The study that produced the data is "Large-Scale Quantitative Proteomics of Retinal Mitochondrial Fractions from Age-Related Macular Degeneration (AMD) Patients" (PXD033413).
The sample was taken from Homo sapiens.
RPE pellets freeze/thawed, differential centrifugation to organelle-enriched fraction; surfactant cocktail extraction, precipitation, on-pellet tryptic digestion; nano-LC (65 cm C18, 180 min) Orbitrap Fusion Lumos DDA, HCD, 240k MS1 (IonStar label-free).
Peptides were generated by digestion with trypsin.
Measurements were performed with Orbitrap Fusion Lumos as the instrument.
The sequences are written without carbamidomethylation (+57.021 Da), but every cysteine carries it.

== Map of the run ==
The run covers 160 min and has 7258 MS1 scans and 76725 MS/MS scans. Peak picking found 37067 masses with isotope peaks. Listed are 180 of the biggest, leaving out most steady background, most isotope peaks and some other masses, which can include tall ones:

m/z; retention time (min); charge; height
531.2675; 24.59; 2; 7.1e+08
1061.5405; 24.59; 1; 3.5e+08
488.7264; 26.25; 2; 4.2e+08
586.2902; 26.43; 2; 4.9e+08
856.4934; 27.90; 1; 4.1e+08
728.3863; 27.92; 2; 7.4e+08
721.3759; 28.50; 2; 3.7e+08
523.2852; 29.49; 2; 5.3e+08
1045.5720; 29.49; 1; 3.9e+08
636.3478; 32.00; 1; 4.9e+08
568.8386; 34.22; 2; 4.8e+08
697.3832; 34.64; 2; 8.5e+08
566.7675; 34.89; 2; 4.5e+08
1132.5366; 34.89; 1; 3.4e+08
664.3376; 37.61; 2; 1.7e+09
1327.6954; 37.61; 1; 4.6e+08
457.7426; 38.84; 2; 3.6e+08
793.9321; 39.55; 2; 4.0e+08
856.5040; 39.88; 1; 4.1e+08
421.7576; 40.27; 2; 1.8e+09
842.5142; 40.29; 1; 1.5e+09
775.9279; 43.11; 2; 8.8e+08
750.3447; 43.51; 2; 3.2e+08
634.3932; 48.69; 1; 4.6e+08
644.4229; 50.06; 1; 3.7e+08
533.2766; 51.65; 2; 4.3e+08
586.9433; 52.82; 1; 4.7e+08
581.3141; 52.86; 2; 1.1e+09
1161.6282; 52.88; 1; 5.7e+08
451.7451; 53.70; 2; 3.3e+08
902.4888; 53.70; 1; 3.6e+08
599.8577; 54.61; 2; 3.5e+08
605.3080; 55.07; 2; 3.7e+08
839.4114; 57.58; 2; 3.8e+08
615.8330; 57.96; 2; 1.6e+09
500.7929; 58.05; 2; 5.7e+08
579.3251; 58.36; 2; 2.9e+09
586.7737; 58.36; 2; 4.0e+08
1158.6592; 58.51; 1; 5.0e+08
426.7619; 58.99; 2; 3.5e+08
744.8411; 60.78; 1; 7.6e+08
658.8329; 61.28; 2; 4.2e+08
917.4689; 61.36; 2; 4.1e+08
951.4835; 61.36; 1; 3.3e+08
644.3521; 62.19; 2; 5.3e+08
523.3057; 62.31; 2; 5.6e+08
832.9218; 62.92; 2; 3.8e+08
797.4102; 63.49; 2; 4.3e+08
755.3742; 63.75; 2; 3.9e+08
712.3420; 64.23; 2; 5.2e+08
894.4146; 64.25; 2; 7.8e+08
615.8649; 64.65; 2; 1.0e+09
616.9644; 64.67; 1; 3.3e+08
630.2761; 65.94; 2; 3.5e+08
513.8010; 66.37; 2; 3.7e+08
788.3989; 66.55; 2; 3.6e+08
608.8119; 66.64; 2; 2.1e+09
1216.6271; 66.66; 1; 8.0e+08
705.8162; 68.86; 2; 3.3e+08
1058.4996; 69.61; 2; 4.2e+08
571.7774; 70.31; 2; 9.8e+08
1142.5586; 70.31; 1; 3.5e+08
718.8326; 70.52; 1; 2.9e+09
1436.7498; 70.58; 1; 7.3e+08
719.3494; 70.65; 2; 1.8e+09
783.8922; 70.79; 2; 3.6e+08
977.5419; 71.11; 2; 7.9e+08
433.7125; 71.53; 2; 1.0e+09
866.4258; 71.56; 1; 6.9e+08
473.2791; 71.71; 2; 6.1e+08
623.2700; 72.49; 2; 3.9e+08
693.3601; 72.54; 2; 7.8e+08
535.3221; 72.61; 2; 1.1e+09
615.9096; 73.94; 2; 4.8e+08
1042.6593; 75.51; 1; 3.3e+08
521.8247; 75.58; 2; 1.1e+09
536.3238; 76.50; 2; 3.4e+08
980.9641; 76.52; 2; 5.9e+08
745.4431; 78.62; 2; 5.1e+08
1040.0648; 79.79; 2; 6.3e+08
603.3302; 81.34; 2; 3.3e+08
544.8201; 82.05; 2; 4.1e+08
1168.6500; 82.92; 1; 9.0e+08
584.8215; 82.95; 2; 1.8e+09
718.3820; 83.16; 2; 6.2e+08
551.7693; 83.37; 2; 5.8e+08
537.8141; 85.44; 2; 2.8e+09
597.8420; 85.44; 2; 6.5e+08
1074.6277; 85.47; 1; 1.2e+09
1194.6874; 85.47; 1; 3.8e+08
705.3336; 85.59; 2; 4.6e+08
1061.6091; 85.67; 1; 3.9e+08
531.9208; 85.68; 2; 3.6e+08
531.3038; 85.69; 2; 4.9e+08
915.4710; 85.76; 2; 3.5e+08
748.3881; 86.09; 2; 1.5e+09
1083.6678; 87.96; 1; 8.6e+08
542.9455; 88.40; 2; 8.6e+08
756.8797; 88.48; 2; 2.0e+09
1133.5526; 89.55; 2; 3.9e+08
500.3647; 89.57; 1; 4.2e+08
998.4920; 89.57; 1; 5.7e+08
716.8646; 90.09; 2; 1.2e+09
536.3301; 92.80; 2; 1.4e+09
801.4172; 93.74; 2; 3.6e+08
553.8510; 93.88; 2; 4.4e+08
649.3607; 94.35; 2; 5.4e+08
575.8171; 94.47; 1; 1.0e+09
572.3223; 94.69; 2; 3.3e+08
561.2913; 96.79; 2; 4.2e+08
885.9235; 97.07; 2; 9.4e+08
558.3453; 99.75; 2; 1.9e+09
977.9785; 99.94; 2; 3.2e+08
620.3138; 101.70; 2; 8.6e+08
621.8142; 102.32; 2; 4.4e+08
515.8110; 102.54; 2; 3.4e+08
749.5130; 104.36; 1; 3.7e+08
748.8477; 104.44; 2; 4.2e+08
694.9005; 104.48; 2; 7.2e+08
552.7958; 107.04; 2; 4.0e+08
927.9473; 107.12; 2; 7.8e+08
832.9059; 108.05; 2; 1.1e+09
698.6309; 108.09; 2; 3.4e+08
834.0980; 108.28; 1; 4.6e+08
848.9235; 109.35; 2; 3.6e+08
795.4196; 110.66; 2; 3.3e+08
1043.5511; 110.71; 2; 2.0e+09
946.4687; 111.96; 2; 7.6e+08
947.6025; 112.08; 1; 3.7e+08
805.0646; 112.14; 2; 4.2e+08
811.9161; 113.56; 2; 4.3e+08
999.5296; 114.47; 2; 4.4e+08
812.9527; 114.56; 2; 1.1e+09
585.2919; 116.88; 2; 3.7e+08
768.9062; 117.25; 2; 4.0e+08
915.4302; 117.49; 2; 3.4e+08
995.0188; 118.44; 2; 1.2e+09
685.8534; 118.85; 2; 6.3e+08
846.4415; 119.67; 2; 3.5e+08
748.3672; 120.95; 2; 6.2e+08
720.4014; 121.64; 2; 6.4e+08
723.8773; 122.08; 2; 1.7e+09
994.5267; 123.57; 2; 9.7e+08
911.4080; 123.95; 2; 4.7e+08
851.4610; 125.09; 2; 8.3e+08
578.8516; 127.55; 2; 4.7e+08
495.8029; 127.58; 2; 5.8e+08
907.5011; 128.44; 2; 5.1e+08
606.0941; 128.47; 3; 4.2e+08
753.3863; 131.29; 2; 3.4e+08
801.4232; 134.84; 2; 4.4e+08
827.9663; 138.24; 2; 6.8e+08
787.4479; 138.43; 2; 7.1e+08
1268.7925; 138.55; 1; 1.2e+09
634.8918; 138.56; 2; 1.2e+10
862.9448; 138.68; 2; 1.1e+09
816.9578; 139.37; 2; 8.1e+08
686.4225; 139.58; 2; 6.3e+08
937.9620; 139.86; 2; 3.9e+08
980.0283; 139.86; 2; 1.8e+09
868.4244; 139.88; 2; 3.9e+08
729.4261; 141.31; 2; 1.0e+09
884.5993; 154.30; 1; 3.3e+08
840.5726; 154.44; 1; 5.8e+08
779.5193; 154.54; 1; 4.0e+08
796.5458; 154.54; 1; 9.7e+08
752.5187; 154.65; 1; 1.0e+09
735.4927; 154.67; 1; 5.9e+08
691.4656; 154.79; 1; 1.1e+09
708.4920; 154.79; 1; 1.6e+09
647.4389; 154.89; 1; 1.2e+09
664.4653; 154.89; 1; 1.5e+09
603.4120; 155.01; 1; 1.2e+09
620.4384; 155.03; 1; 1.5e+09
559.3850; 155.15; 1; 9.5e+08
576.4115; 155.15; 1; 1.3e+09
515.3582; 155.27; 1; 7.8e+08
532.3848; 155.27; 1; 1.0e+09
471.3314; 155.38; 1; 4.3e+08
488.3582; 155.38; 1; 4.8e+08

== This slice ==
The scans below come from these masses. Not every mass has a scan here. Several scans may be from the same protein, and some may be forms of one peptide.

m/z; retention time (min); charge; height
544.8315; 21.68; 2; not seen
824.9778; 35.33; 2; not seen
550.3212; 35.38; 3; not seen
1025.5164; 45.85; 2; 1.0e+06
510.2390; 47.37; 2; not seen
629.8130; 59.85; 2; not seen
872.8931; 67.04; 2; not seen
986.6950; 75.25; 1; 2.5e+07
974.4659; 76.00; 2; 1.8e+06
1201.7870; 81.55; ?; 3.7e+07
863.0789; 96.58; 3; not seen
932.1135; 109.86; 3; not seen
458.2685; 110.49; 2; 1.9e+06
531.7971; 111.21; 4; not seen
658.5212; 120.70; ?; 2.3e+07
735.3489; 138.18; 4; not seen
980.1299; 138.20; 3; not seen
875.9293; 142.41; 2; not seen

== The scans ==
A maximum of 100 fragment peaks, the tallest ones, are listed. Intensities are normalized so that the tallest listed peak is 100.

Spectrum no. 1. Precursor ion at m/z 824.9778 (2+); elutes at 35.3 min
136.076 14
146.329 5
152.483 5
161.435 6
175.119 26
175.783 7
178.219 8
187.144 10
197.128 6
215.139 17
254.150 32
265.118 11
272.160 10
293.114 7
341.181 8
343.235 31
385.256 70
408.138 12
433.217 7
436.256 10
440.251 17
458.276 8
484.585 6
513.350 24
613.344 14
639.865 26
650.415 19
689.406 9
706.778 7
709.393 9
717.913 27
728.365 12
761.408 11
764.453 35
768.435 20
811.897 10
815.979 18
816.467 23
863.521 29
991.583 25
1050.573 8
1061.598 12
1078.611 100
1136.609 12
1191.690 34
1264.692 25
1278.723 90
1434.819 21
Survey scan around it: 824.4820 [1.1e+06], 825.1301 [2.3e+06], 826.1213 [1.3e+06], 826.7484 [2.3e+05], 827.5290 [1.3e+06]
ID: LTGVSISQVNHKPLR (99%)
Interpreted peaks: y(1) = 175.119, a(2) = 187.144, b(2)-H2O = 197.128, b(2) = 215.139, b(3)-H2O = 254.150, b(3) = 272.160, y(3) = 385.256, b(5)-H2O = 440.251, y(4) = 513.350, y(11)(2+) = 639.865, y(5) = 650.415, y(12)(2+) = 689.406, y(13)-NH3(2+) = 709.393, y(13)(2+) = 717.913, y(6) = 764.453, y(14)(2+) = 768.435, precursor-H2O(2+) = 815.979, precursor-NH3(2+) = 816.467, y(7) = 863.521, y(8) = 991.583, y(9) = 1078.611, b(11) = 1136.609, y(10) = 1191.690, b(12) = 1264.692, y(11) = 1278.723, y(13) = 1434.819

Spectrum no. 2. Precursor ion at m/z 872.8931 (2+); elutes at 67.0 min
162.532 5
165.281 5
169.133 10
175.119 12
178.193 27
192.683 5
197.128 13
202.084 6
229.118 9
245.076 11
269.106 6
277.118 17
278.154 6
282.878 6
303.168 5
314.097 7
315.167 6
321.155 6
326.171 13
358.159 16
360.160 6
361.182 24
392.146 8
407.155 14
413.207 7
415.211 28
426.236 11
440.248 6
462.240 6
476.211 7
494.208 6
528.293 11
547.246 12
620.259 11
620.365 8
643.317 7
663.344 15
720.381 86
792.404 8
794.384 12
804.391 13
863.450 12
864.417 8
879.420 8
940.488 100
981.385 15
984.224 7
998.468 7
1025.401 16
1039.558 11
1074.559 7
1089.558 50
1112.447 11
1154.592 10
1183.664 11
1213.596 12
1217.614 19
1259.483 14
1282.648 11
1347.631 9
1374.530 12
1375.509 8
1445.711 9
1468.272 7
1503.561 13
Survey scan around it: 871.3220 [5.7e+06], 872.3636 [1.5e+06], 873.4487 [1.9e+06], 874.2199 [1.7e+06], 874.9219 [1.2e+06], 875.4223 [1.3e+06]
ID: DSEAESKYDPPFGFR (90%)
Interpreted peaks: y(1) = 175.119, b(3)-H2O = 314.097, y(6) = 720.381, y(8) = 998.468, b(9) = 1025.401, y(10) = 1213.596

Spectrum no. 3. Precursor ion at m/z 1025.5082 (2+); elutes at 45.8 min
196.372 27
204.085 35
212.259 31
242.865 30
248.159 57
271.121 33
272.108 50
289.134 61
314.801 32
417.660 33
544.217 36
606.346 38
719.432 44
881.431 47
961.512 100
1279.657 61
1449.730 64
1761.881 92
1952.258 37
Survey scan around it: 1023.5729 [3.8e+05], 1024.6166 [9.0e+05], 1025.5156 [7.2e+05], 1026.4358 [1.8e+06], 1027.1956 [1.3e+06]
ID: CKPSQGLSTEENLSASITK (90%)
Interpreted peaks: y(2) = 248.159, b(2)-H2O = 271.121, b(2)-NH3 = 272.108, b(2) = 289.134, y(6) = 606.346, y(7) = 719.432, y(17)(2+) = 881.431, y(12) = 1279.657, y(14) = 1449.730, y(17) = 1761.881

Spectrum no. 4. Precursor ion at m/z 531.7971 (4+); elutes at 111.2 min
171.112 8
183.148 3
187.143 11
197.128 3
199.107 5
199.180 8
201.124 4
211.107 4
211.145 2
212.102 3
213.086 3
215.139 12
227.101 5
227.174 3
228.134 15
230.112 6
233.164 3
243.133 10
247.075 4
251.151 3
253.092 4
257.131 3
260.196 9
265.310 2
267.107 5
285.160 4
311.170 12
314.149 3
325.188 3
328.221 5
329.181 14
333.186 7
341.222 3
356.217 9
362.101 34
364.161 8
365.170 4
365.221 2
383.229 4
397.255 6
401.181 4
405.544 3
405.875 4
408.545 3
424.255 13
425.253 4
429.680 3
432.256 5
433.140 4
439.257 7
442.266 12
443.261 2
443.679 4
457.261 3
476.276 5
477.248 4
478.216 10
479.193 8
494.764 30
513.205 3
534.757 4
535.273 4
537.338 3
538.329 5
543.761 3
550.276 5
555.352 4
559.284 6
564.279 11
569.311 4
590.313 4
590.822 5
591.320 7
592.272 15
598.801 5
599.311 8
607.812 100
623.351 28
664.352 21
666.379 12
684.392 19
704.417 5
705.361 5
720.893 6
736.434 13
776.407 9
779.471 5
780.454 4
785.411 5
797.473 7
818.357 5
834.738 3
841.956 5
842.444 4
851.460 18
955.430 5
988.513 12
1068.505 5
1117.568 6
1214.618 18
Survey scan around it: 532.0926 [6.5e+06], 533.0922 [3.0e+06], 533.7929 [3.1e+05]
ID: VQTLLELLPEHDLPEHLK (99%)
Interpreted peaks: int LP-CO = 183.148, int TL-CO = 187.143, int TL-H2O = 197.128, int PE-CO = 199.107, int LL-CO = 199.180, b(2)-NH3 = 211.107, int LP = 211.145, int QT-H2O = 212.102, int TL = 215.139, int PE = 227.101, int LL = 227.174, b(2) = 228.134, int QT = 230.112, int LE = 243.133, int HL = 251.151, int HD = 253.092, y(2) = 260.196, int EH = 267.107, b(3)-H2O = 311.170, int TLL = 328.221, b(3) = 329.181, int LLE = 356.217, int PEH = 364.161, y(3) = 397.255, y(10)(3+) = 405.544, y(10)(3+) M+1 = 405.875, b(4)-H2O = 424.255, b(4) = 442.266, int LPEH = 477.248, y(8)(2+) = 494.764, b(5)-H2O = 537.338, b(5)-NH3 = 538.329, y(9)-H2O(2+) = 550.276, b(5) = 555.352, y(9)(2+) = 559.284, int PEHDL = 592.272, y(10)-H2O(2+) = 598.801, y(10)(2+) = 607.812, y(5) = 623.351, y(11)(2+) = 664.352, b(6)-H2O = 666.379, b(6) = 684.392, y(12)(2+) = 720.893, y(6) = 736.434, y(13)-H2O(2+) = 776.407, b(7)-H2O = 779.471, b(7)-NH3 = 780.454, y(13)(2+) = 785.411, b(7) = 797.473, y(14)(2+) = 841.956, y(7) = 851.460, y(8) = 988.513, y(9) = 1117.568, y(10) = 1214.618

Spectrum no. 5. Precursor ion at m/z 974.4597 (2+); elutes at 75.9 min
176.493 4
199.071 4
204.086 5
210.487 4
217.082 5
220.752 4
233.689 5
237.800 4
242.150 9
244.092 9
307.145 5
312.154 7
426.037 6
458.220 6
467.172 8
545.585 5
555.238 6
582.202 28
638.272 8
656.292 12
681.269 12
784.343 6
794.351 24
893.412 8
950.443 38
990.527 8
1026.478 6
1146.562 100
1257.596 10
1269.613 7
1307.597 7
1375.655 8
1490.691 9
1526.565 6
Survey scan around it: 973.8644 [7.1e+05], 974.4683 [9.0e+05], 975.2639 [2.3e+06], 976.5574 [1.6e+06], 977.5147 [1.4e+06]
ID: ESLQDTQPVGVLVDCCK (99%)
Interpreted peaks: b(2)-H2O = 199.071, b(2) = 217.082, int LQ = 242.150, int QD = 244.092, y(2) = 307.145, b(3)-H2O = 312.154, b(4) = 458.220, y(3) = 467.172, b(5)-H2O = 555.238, y(4) = 582.202, b(6)-H2O = 656.292, y(5) = 681.269, b(7)-H2O = 784.343, y(6) = 794.351, y(7) = 893.412, y(8) = 950.443, y(10) = 1146.562, y(11)-NH3 = 1257.596, y(12) = 1375.655, y(13) = 1490.691

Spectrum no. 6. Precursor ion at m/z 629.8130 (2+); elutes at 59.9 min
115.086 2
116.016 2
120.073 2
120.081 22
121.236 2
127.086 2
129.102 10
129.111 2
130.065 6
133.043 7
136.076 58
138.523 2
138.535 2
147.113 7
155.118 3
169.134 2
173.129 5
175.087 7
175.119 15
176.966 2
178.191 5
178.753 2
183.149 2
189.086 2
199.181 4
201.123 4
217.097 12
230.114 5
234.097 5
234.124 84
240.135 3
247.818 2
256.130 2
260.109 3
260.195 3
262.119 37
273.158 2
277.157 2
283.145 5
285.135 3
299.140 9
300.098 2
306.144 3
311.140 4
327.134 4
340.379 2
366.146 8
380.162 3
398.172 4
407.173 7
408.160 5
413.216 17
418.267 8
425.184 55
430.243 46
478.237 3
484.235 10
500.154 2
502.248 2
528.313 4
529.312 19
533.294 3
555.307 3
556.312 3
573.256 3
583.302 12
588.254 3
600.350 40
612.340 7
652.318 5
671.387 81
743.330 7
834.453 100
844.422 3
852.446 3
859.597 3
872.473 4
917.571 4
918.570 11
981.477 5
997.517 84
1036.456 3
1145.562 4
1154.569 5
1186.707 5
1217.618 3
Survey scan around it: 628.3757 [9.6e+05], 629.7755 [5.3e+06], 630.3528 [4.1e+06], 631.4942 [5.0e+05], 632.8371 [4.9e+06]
ID: NFYYAAVPSAR (99%)
Interpreted peaks: immonium F = 120.081, immonium Y = 136.076, y(1) = 175.119, a(2) = 234.124, int PSA = 256.130, b(2) = 262.119, int FY-CO = 283.145, int YY-CO = 299.140, int YAA = 306.144, int FY = 311.140, int YY = 327.134, int YYA = 398.172, b(3)-H2O = 407.173, b(3)-NH3 = 408.160, y(4)-NH3 = 413.216, b(3) = 425.184, y(4) = 430.243, y(5) = 529.312, b(4) = 588.254, y(6) = 600.350, y(7) = 671.387, y(8) = 834.453, y(9) = 997.517

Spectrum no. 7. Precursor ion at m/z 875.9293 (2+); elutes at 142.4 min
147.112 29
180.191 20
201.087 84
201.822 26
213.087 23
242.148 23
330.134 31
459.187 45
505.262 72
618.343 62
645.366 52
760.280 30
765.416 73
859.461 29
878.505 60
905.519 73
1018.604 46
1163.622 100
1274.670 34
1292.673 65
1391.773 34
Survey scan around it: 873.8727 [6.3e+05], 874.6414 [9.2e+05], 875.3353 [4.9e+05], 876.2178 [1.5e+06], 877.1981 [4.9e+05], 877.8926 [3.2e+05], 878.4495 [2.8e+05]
ID: none found

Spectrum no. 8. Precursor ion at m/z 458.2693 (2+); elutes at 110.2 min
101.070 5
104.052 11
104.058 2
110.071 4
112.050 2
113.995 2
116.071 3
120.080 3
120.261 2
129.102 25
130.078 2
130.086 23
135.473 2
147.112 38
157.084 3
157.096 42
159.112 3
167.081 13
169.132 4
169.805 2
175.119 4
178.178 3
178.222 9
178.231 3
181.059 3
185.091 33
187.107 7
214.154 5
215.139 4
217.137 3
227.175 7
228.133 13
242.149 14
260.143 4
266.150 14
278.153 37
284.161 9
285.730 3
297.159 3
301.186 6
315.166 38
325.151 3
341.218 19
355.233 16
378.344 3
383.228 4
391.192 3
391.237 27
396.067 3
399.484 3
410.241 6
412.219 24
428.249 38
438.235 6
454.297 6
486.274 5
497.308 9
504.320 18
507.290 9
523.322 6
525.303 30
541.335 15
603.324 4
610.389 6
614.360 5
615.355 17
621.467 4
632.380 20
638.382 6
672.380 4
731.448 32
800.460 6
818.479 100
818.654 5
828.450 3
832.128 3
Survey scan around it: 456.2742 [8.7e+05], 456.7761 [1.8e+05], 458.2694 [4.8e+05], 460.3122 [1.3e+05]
ID: PSVQLLMK (99%)
Interpreted peaks: immonium Q = 101.070, immonium M = 104.052, y(1)-H2O = 129.102, y(1)-NH3 = 130.086, y(1) = 147.112, a(2) = 157.096, int SV-CO = 159.112, b(2)-H2O = 167.081, b(2) = 185.091, int SV = 187.107, int QL-CO = 214.154, int LL = 227.175, int VQ = 228.133, int QL = 242.149, y(2)-H2O = 260.143, b(3)-H2O = 266.150, y(2) = 278.153, b(3) = 284.161, int SVQ = 315.166, int VQL = 341.218, int QLL = 355.233, y(3) = 391.237, b(4) = 412.219, int SVQL = 428.249, int QLLM = 486.274, a(5) = 497.308, y(4) = 504.320, b(5)-H2O = 507.290, b(5) = 525.303, a(6) = 610.389, y(5)-NH3 = 615.355, y(5) = 632.380, b(6) = 638.382, y(6) = 731.448, y(7) = 818.479

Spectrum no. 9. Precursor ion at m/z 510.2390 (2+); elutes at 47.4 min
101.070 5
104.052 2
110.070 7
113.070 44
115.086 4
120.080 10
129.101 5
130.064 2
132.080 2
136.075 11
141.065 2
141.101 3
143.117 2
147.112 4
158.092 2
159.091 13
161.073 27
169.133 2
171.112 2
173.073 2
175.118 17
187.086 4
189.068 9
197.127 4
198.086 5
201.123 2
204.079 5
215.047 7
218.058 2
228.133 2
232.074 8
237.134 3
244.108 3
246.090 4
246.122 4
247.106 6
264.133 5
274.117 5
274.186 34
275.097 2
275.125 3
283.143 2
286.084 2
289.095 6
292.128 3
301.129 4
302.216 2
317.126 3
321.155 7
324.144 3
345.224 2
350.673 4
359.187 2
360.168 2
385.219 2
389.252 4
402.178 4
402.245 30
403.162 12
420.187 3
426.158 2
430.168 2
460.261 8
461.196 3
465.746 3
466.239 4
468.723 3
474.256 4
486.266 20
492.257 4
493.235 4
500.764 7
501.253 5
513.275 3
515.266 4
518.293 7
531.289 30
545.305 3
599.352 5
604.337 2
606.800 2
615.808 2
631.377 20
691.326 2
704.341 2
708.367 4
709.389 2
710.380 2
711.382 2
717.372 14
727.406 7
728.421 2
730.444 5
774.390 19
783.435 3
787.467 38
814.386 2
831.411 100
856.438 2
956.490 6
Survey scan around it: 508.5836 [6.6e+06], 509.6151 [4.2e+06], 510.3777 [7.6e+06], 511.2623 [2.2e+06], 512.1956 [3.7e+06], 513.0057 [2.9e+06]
ID: GMGGWEGGIR (99%)
Interpreted peaks: immonium M = 104.052, y(1)-NH3 = 158.092, immonium W = 159.091, a(2) = 161.073, y(1) = 175.118, b(2) = 189.068, int GGI = 228.133, b(3) = 246.090, int GGW = 301.129, y(3) = 345.224, y(6)-NH3(2+) = 350.673, y(6)(2+) = 359.187, y(4)-NH3 = 385.219, y(4) = 402.245, int GGWE = 430.168, y(5)-H2O = 513.275, y(5) = 531.289, y(6) = 717.372, y(7) = 774.390, y(8)-NH3 = 814.386, y(8) = 831.411

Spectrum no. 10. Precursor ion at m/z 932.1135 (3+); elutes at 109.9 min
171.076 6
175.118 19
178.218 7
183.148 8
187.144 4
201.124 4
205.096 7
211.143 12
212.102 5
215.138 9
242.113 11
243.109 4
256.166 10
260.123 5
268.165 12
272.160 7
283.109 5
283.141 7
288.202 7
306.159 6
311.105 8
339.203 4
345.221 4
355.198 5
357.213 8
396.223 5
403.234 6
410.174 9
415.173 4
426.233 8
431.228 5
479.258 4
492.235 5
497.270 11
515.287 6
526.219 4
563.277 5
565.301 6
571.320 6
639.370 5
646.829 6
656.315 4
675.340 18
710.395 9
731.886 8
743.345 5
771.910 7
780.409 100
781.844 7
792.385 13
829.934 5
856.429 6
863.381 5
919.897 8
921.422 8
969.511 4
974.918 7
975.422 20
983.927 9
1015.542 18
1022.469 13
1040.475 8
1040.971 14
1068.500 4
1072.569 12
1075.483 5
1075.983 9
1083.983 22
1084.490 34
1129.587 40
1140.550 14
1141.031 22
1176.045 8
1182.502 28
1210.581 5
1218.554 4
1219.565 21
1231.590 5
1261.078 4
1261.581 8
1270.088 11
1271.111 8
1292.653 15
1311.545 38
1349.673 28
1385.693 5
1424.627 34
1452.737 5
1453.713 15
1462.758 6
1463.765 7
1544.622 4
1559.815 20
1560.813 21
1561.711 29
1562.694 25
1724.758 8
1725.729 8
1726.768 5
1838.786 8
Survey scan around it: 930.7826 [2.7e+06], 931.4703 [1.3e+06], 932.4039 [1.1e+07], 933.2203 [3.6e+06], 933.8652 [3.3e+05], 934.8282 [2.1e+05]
ID: AALTSALSIQNYHLECTETQAWMR (99%)
Interpreted peaks: y(1) = 175.118, int TSA-H2O = 242.113, b(3) = 256.166, int TSA = 260.123, int SAL = 272.160, y(2) = 306.159, b(4)-H2O = 339.203, b(4) = 357.213, int NYH = 415.173, b(5)-H2O = 426.233, y(3) = 492.235, b(6)-H2O = 497.270, b(6) = 515.287, y(4) = 563.277, y(6) = 792.385, y(14)(2+) = 919.897, y(7) = 921.422, y(15)-H2O(2+) = 974.918, y(15)-NH3(2+) = 975.422, y(15)(2+) = 983.927, y(8) = 1022.469, y(16)(2+) = 1040.475, y(16)(2+) M+1 = 1040.971, y(17)-NH3(2+) = 1075.483, y(17)-NH3(2+) M+1 = 1075.983, y(17)(2+) = 1083.983, y(17)(2+) M+1 = 1084.490, y(18)(2+) = 1140.550, y(19)(2+) = 1176.045, y(9) = 1182.502, y(20)-H2O(2+) = 1210.581, y(20)(2+) = 1219.565, y(21)-H2O(2+) = 1261.078, y(21)-NH3(2+) = 1261.581, y(21)(2+) = 1270.088, y(10) = 1311.545, y(11) = 1424.627, y(12) = 1561.711, y(13) = 1724.758, y(14) = 1838.786

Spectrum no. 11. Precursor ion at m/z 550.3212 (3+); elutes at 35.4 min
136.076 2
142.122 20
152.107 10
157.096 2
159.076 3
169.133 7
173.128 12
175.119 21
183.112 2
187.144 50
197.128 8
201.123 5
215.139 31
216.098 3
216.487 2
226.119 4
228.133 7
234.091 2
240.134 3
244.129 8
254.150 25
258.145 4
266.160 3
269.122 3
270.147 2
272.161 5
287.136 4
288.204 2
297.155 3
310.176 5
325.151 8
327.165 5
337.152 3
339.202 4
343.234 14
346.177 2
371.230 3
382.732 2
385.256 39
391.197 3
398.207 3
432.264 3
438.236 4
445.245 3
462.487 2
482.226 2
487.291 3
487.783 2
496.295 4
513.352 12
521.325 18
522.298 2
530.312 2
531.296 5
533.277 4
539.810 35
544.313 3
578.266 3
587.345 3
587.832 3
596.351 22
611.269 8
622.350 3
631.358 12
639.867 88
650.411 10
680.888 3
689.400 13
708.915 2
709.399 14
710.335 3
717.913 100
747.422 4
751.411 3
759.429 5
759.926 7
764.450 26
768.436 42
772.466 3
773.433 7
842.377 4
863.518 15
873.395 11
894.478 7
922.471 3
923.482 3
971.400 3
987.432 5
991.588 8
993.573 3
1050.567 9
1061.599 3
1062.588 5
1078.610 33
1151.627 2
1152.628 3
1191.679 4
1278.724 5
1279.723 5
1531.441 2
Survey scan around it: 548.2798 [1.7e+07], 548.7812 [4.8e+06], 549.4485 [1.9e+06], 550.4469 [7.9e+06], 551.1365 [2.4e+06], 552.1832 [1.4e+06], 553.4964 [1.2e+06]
The same neutral mass as scan 1, at another charge and at about the same time. The peaks in common include scan 1's y(7), y(8), y(9), y(11), y(11)(2+), y(12)(2+), y(13)(2+) and y(14)(2+).
ID: LTGVSISQVNHKPLR (99%)
Interpreted peaks: int GV = 157.096, int TG = 159.076, int SI-CO = 173.128, y(1) = 175.119, int SI-H2O = 183.112, a(2) = 187.144, b(2)-H2O = 197.128, int SI = 201.123, b(2) = 215.139, int SQ = 216.098, int GVS-H2O = 226.119, int QV = 228.133, int TGV-H2O = 240.134, int GVS = 244.129, b(3)-H2O = 254.150, int TGV = 258.145, int HK = 266.160, b(3) = 272.161, y(2) = 288.204, a(4) = 343.234, b(4) = 371.230, y(6)(2+) = 382.732, y(3) = 385.256, y(7)(2+) = 432.264, y(8)-NH3(2+) = 487.783, y(8)(2+) = 496.295, y(4) = 513.352, y(9)-NH3(2+) = 531.296, y(9)(2+) = 539.810, precursor-H2O(3+) = 544.313, y(10)-H2O(2+) = 587.345, y(10)-NH3(2+) = 587.832, y(10)(2+) = 596.351, y(11)-NH3(2+) = 631.358, y(11)(2+) = 639.867, y(5) = 650.411, y(12)-NH3(2+) = 680.888, y(12)(2+) = 689.400, y(13)-H2O(2+) = 708.915, y(13)-NH3(2+) = 709.399, y(13)(2+) = 717.913, y(6)-NH3 = 747.422, y(14)-H2O(2+) = 759.429, y(14)-NH3(2+) = 759.926, y(6) = 764.450, y(14)(2+) = 768.436, y(7) = 863.518, y(8) = 991.588, y(9) = 1078.610, y(11) = 1278.724, y(11) M+1 = 1279.723

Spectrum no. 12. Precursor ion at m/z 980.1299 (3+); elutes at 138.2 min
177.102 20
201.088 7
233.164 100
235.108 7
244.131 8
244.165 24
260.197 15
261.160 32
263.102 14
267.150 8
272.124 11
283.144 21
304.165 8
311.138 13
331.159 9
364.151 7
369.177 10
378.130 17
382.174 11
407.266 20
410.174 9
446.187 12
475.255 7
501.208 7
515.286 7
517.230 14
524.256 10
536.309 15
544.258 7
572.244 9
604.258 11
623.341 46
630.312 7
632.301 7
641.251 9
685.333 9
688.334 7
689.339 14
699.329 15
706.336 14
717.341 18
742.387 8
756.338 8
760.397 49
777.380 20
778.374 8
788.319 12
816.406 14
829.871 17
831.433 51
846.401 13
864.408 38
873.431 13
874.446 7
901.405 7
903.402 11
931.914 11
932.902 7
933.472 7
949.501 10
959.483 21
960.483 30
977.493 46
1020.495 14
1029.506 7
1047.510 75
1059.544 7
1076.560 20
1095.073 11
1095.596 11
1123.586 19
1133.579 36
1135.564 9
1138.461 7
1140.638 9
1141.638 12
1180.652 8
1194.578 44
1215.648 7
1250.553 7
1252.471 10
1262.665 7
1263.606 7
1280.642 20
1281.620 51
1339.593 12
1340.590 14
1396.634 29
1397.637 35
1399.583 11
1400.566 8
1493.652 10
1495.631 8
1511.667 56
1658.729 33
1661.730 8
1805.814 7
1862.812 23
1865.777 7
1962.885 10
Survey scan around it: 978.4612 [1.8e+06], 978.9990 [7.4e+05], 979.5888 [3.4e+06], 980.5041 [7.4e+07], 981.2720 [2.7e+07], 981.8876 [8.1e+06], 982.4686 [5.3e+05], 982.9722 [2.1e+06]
ID: FISDKDASIVGFFDDSFSEAHSEFLK (99%)
Interpreted peaks: int EA = 201.088, a(2) = 233.164, int SF = 235.108, int DK = 244.131, y(2) = 260.197, b(2) = 261.160, int FD = 263.102, int VGF = 304.165, int SDK = 331.159, int FSE = 364.151, int FDD = 378.130, y(3) = 407.266, int FFD = 410.174, int SDKD = 446.187, int HSEF = 501.208, y(9)(2+) = 524.256, y(4) = 536.309, y(5) = 623.341, y(11)-H2O(2+) = 632.301, b(6)-H2O = 688.334, b(6) = 706.336, y(6)-H2O = 742.387, y(13)(2+) = 756.338, y(6) = 760.397, b(7) = 777.380, y(14)(2+) = 829.871, y(7) = 831.433, b(8)-H2O = 846.401, b(8) = 864.408, y(15)(2+) = 903.402, y(16)(2+) = 931.914, a(9) = 949.501, b(9)-H2O = 959.483, y(8) = 960.483, b(9) = 977.493, y(9)-H2O = 1029.506, y(9) = 1047.510, b(10)-NH3 = 1059.544, b(10) = 1076.560, b(11) = 1133.579, y(10) = 1194.578, b(12) = 1280.642, y(11) = 1281.620, y(12) = 1396.634, y(12) M+1 = 1397.637, y(13)-H2O = 1493.652, y(13) = 1511.667, y(14) = 1658.729, y(15) = 1805.814, y(16) = 1862.812

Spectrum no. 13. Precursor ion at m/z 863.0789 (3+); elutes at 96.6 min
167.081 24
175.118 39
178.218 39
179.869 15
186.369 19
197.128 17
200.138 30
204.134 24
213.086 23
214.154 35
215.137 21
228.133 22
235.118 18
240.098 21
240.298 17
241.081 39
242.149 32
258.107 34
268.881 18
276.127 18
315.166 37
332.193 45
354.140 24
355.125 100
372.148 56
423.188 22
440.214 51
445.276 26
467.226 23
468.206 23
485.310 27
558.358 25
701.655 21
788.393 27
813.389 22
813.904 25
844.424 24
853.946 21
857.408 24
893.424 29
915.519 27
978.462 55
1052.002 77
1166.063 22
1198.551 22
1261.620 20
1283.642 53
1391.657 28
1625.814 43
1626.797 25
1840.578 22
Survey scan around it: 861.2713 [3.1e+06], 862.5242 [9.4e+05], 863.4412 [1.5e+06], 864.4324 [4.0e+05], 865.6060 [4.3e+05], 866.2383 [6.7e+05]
ID: QENIFGICPHMTEDNKDLIQGK (99%)
Interpreted peaks: int NI-CO = 200.138, y(2) = 204.134, int IQ-CO = 214.154, int NI = 228.133, int PH = 235.118, b(2)-H2O = 240.098, b(2)-NH3 = 241.081, int IQ = 242.149, b(2) = 258.107, y(3)-NH3 = 315.166, y(3) = 332.193, b(3)-H2O = 354.140, b(3)-NH3 = 355.125, b(3) = 372.148, y(4) = 445.276, b(4)-H2O = 467.226, b(4)-NH3 = 468.206, y(5) = 558.358, y(14)(2+) = 813.389, precursor-NH3(3+) = 857.408, y(15)(2+) = 893.424, y(8) = 915.519, y(17)(2+) = 978.462, y(18)(2+) = 1052.002, y(12) = 1391.657, y(14) = 1625.814

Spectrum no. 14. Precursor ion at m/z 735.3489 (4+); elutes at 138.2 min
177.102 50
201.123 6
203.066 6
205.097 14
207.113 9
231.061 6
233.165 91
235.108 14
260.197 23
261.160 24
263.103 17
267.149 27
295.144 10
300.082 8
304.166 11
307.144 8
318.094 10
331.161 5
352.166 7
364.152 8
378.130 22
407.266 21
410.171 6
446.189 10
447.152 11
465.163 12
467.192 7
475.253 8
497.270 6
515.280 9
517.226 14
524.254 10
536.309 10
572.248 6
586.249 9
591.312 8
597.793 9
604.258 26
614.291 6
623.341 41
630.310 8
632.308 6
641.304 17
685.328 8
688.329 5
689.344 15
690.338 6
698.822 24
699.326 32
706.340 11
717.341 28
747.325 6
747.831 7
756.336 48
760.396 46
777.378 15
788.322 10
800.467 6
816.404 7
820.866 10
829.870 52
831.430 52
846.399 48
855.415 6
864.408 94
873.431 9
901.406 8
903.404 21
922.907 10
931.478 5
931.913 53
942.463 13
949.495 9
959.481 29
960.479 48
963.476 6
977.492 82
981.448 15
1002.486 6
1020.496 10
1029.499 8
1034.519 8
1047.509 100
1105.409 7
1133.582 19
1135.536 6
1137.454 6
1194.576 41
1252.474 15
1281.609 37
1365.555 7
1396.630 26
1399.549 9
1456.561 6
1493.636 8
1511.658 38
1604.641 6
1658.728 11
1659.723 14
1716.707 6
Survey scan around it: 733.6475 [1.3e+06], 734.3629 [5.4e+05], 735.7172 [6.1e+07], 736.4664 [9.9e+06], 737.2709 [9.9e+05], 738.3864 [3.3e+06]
Same neutral mass as scan 12, in a different charge state and at about the same time. Shared peaks include that scan's y(11), y(12), y(13), y(13)(2+), y(14), y(14)(2+), y(15)(2+) and y(16)(2+).
ID: FISDKDASIVGFFDDSFSEAHSEFLK (99%)
Interpreted peaks: int GF-CO = 177.102, int IS = 201.123, int SD = 203.066, int GF = 205.097, int SF-CO = 207.113, int DD = 231.061, a(2) = 233.165, int SF = 235.108, y(2) = 260.197, b(2) = 261.160, int FD = 263.103, int FF-CO = 267.149, int FF = 295.144, int DDS-H2O = 300.082, int VGF = 304.166, int DDS = 318.094, int SDK = 331.161, int GFF = 352.166, int FSE = 364.152, int FDD = 378.130, y(3) = 407.266, int FFD = 410.171, int SDKD = 446.189, int FDDS = 465.163, int GFFD = 467.192, y(9)(2+) = 524.254, y(4) = 536.309, b(5) = 591.312, y(10)(2+) = 597.793, y(5) = 623.341, y(11)(2+) = 641.304, b(6)-H2O = 688.329, y(12)(2+) = 698.822, y(12)(2+) M+1 = 699.326, b(6) = 706.340, y(13)-H2O(2+) = 747.325, y(13)-H2O(2+) M+1 = 747.831, y(13)(2+) = 756.336, y(6) = 760.396, b(7) = 777.378, y(14)(2+) = 829.870, y(7) = 831.430, b(8)-H2O = 846.399, b(8) = 864.408, y(15)(2+) = 903.404, y(16)-H2O(2+) = 922.907, y(16)(2+) = 931.913, y(8)-H2O = 942.463, a(9) = 949.495, b(9)-H2O = 959.481, y(8) = 960.479, b(9) = 977.492, y(17)(2+) = 981.448, y(9)-H2O = 1029.499, y(9) = 1047.509, b(11) = 1133.582, y(10) = 1194.576, y(11) = 1281.609, y(12) = 1396.630, y(13) = 1511.658, y(14) = 1658.728, y(14) M+1 = 1659.723

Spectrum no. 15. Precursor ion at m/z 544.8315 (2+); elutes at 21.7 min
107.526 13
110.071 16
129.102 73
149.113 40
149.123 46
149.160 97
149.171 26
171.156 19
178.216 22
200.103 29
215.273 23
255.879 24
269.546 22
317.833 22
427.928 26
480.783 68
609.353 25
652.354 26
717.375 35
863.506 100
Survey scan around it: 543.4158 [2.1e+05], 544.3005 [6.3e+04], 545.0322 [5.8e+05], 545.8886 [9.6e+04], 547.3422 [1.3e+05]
ID: KPRKVSVFGA (60%)
Interpreted peaks: y(9)(2+) = 480.783, y(8) = 863.506

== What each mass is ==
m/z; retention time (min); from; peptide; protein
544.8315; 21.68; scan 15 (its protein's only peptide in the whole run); KPRKVSVFGA (uncertain); IL7R, if the peptide is right (rests on one peptide)
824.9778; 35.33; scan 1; LTGVSISQVNHKPLR; FLOT1
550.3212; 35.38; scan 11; LTGVSISQVNHKPLR; FLOT1
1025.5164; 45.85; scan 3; CKPSQGLSTEENLSASITK; TAPT1
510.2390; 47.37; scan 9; GMGGWEGGIR; ARSD (or a close relative)
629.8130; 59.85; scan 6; NFYYAAVPSAR; GALNT2
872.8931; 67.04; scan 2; DSEAESKYDPPFGFR; ST3GAL5
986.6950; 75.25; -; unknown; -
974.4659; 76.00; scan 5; ESLQDTQPVGVLVDCCK; NAT10
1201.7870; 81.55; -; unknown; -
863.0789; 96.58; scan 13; QENIFGICPHMTEDNKDLIQGK; PDIA3
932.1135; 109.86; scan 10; AALTSALSIQNYHLECTETQAWMR; SPTBN2
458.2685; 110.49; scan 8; PSVQLLMK; SPTBN2
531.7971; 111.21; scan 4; VQTLLELLPEHDLPEHLK; ST3GAL5
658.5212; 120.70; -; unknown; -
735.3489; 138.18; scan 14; FISDKDASIVGFFDDSFSEAHSEFLK; PDIA3
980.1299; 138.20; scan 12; FISDKDASIVGFFDDSFSEAHSEFLK; PDIA3
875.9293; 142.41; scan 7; unknown; -

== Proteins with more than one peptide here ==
- Scans 2 and 4: 2 peptides of Lactosylceramide alpha-2,3-sialyltransferase (ST3GAL5, Q9UNP4). These scans cover residues 151-165 and 171-188 of its 418 residues.
- Scans 8 and 10: 2 peptides of Spectrin beta chain, non-erythrocytic 2 (SPTBN2, O15020). These scans cover residues 952-975 and 1521-1528 of its 2390 residues.
- Scans 12, 13 and 14: 2 peptides of Protein disulfide-isomerase A3 (PDIA3, P30101). These scans cover residues 148-173 and 237-258 of its 505 residues.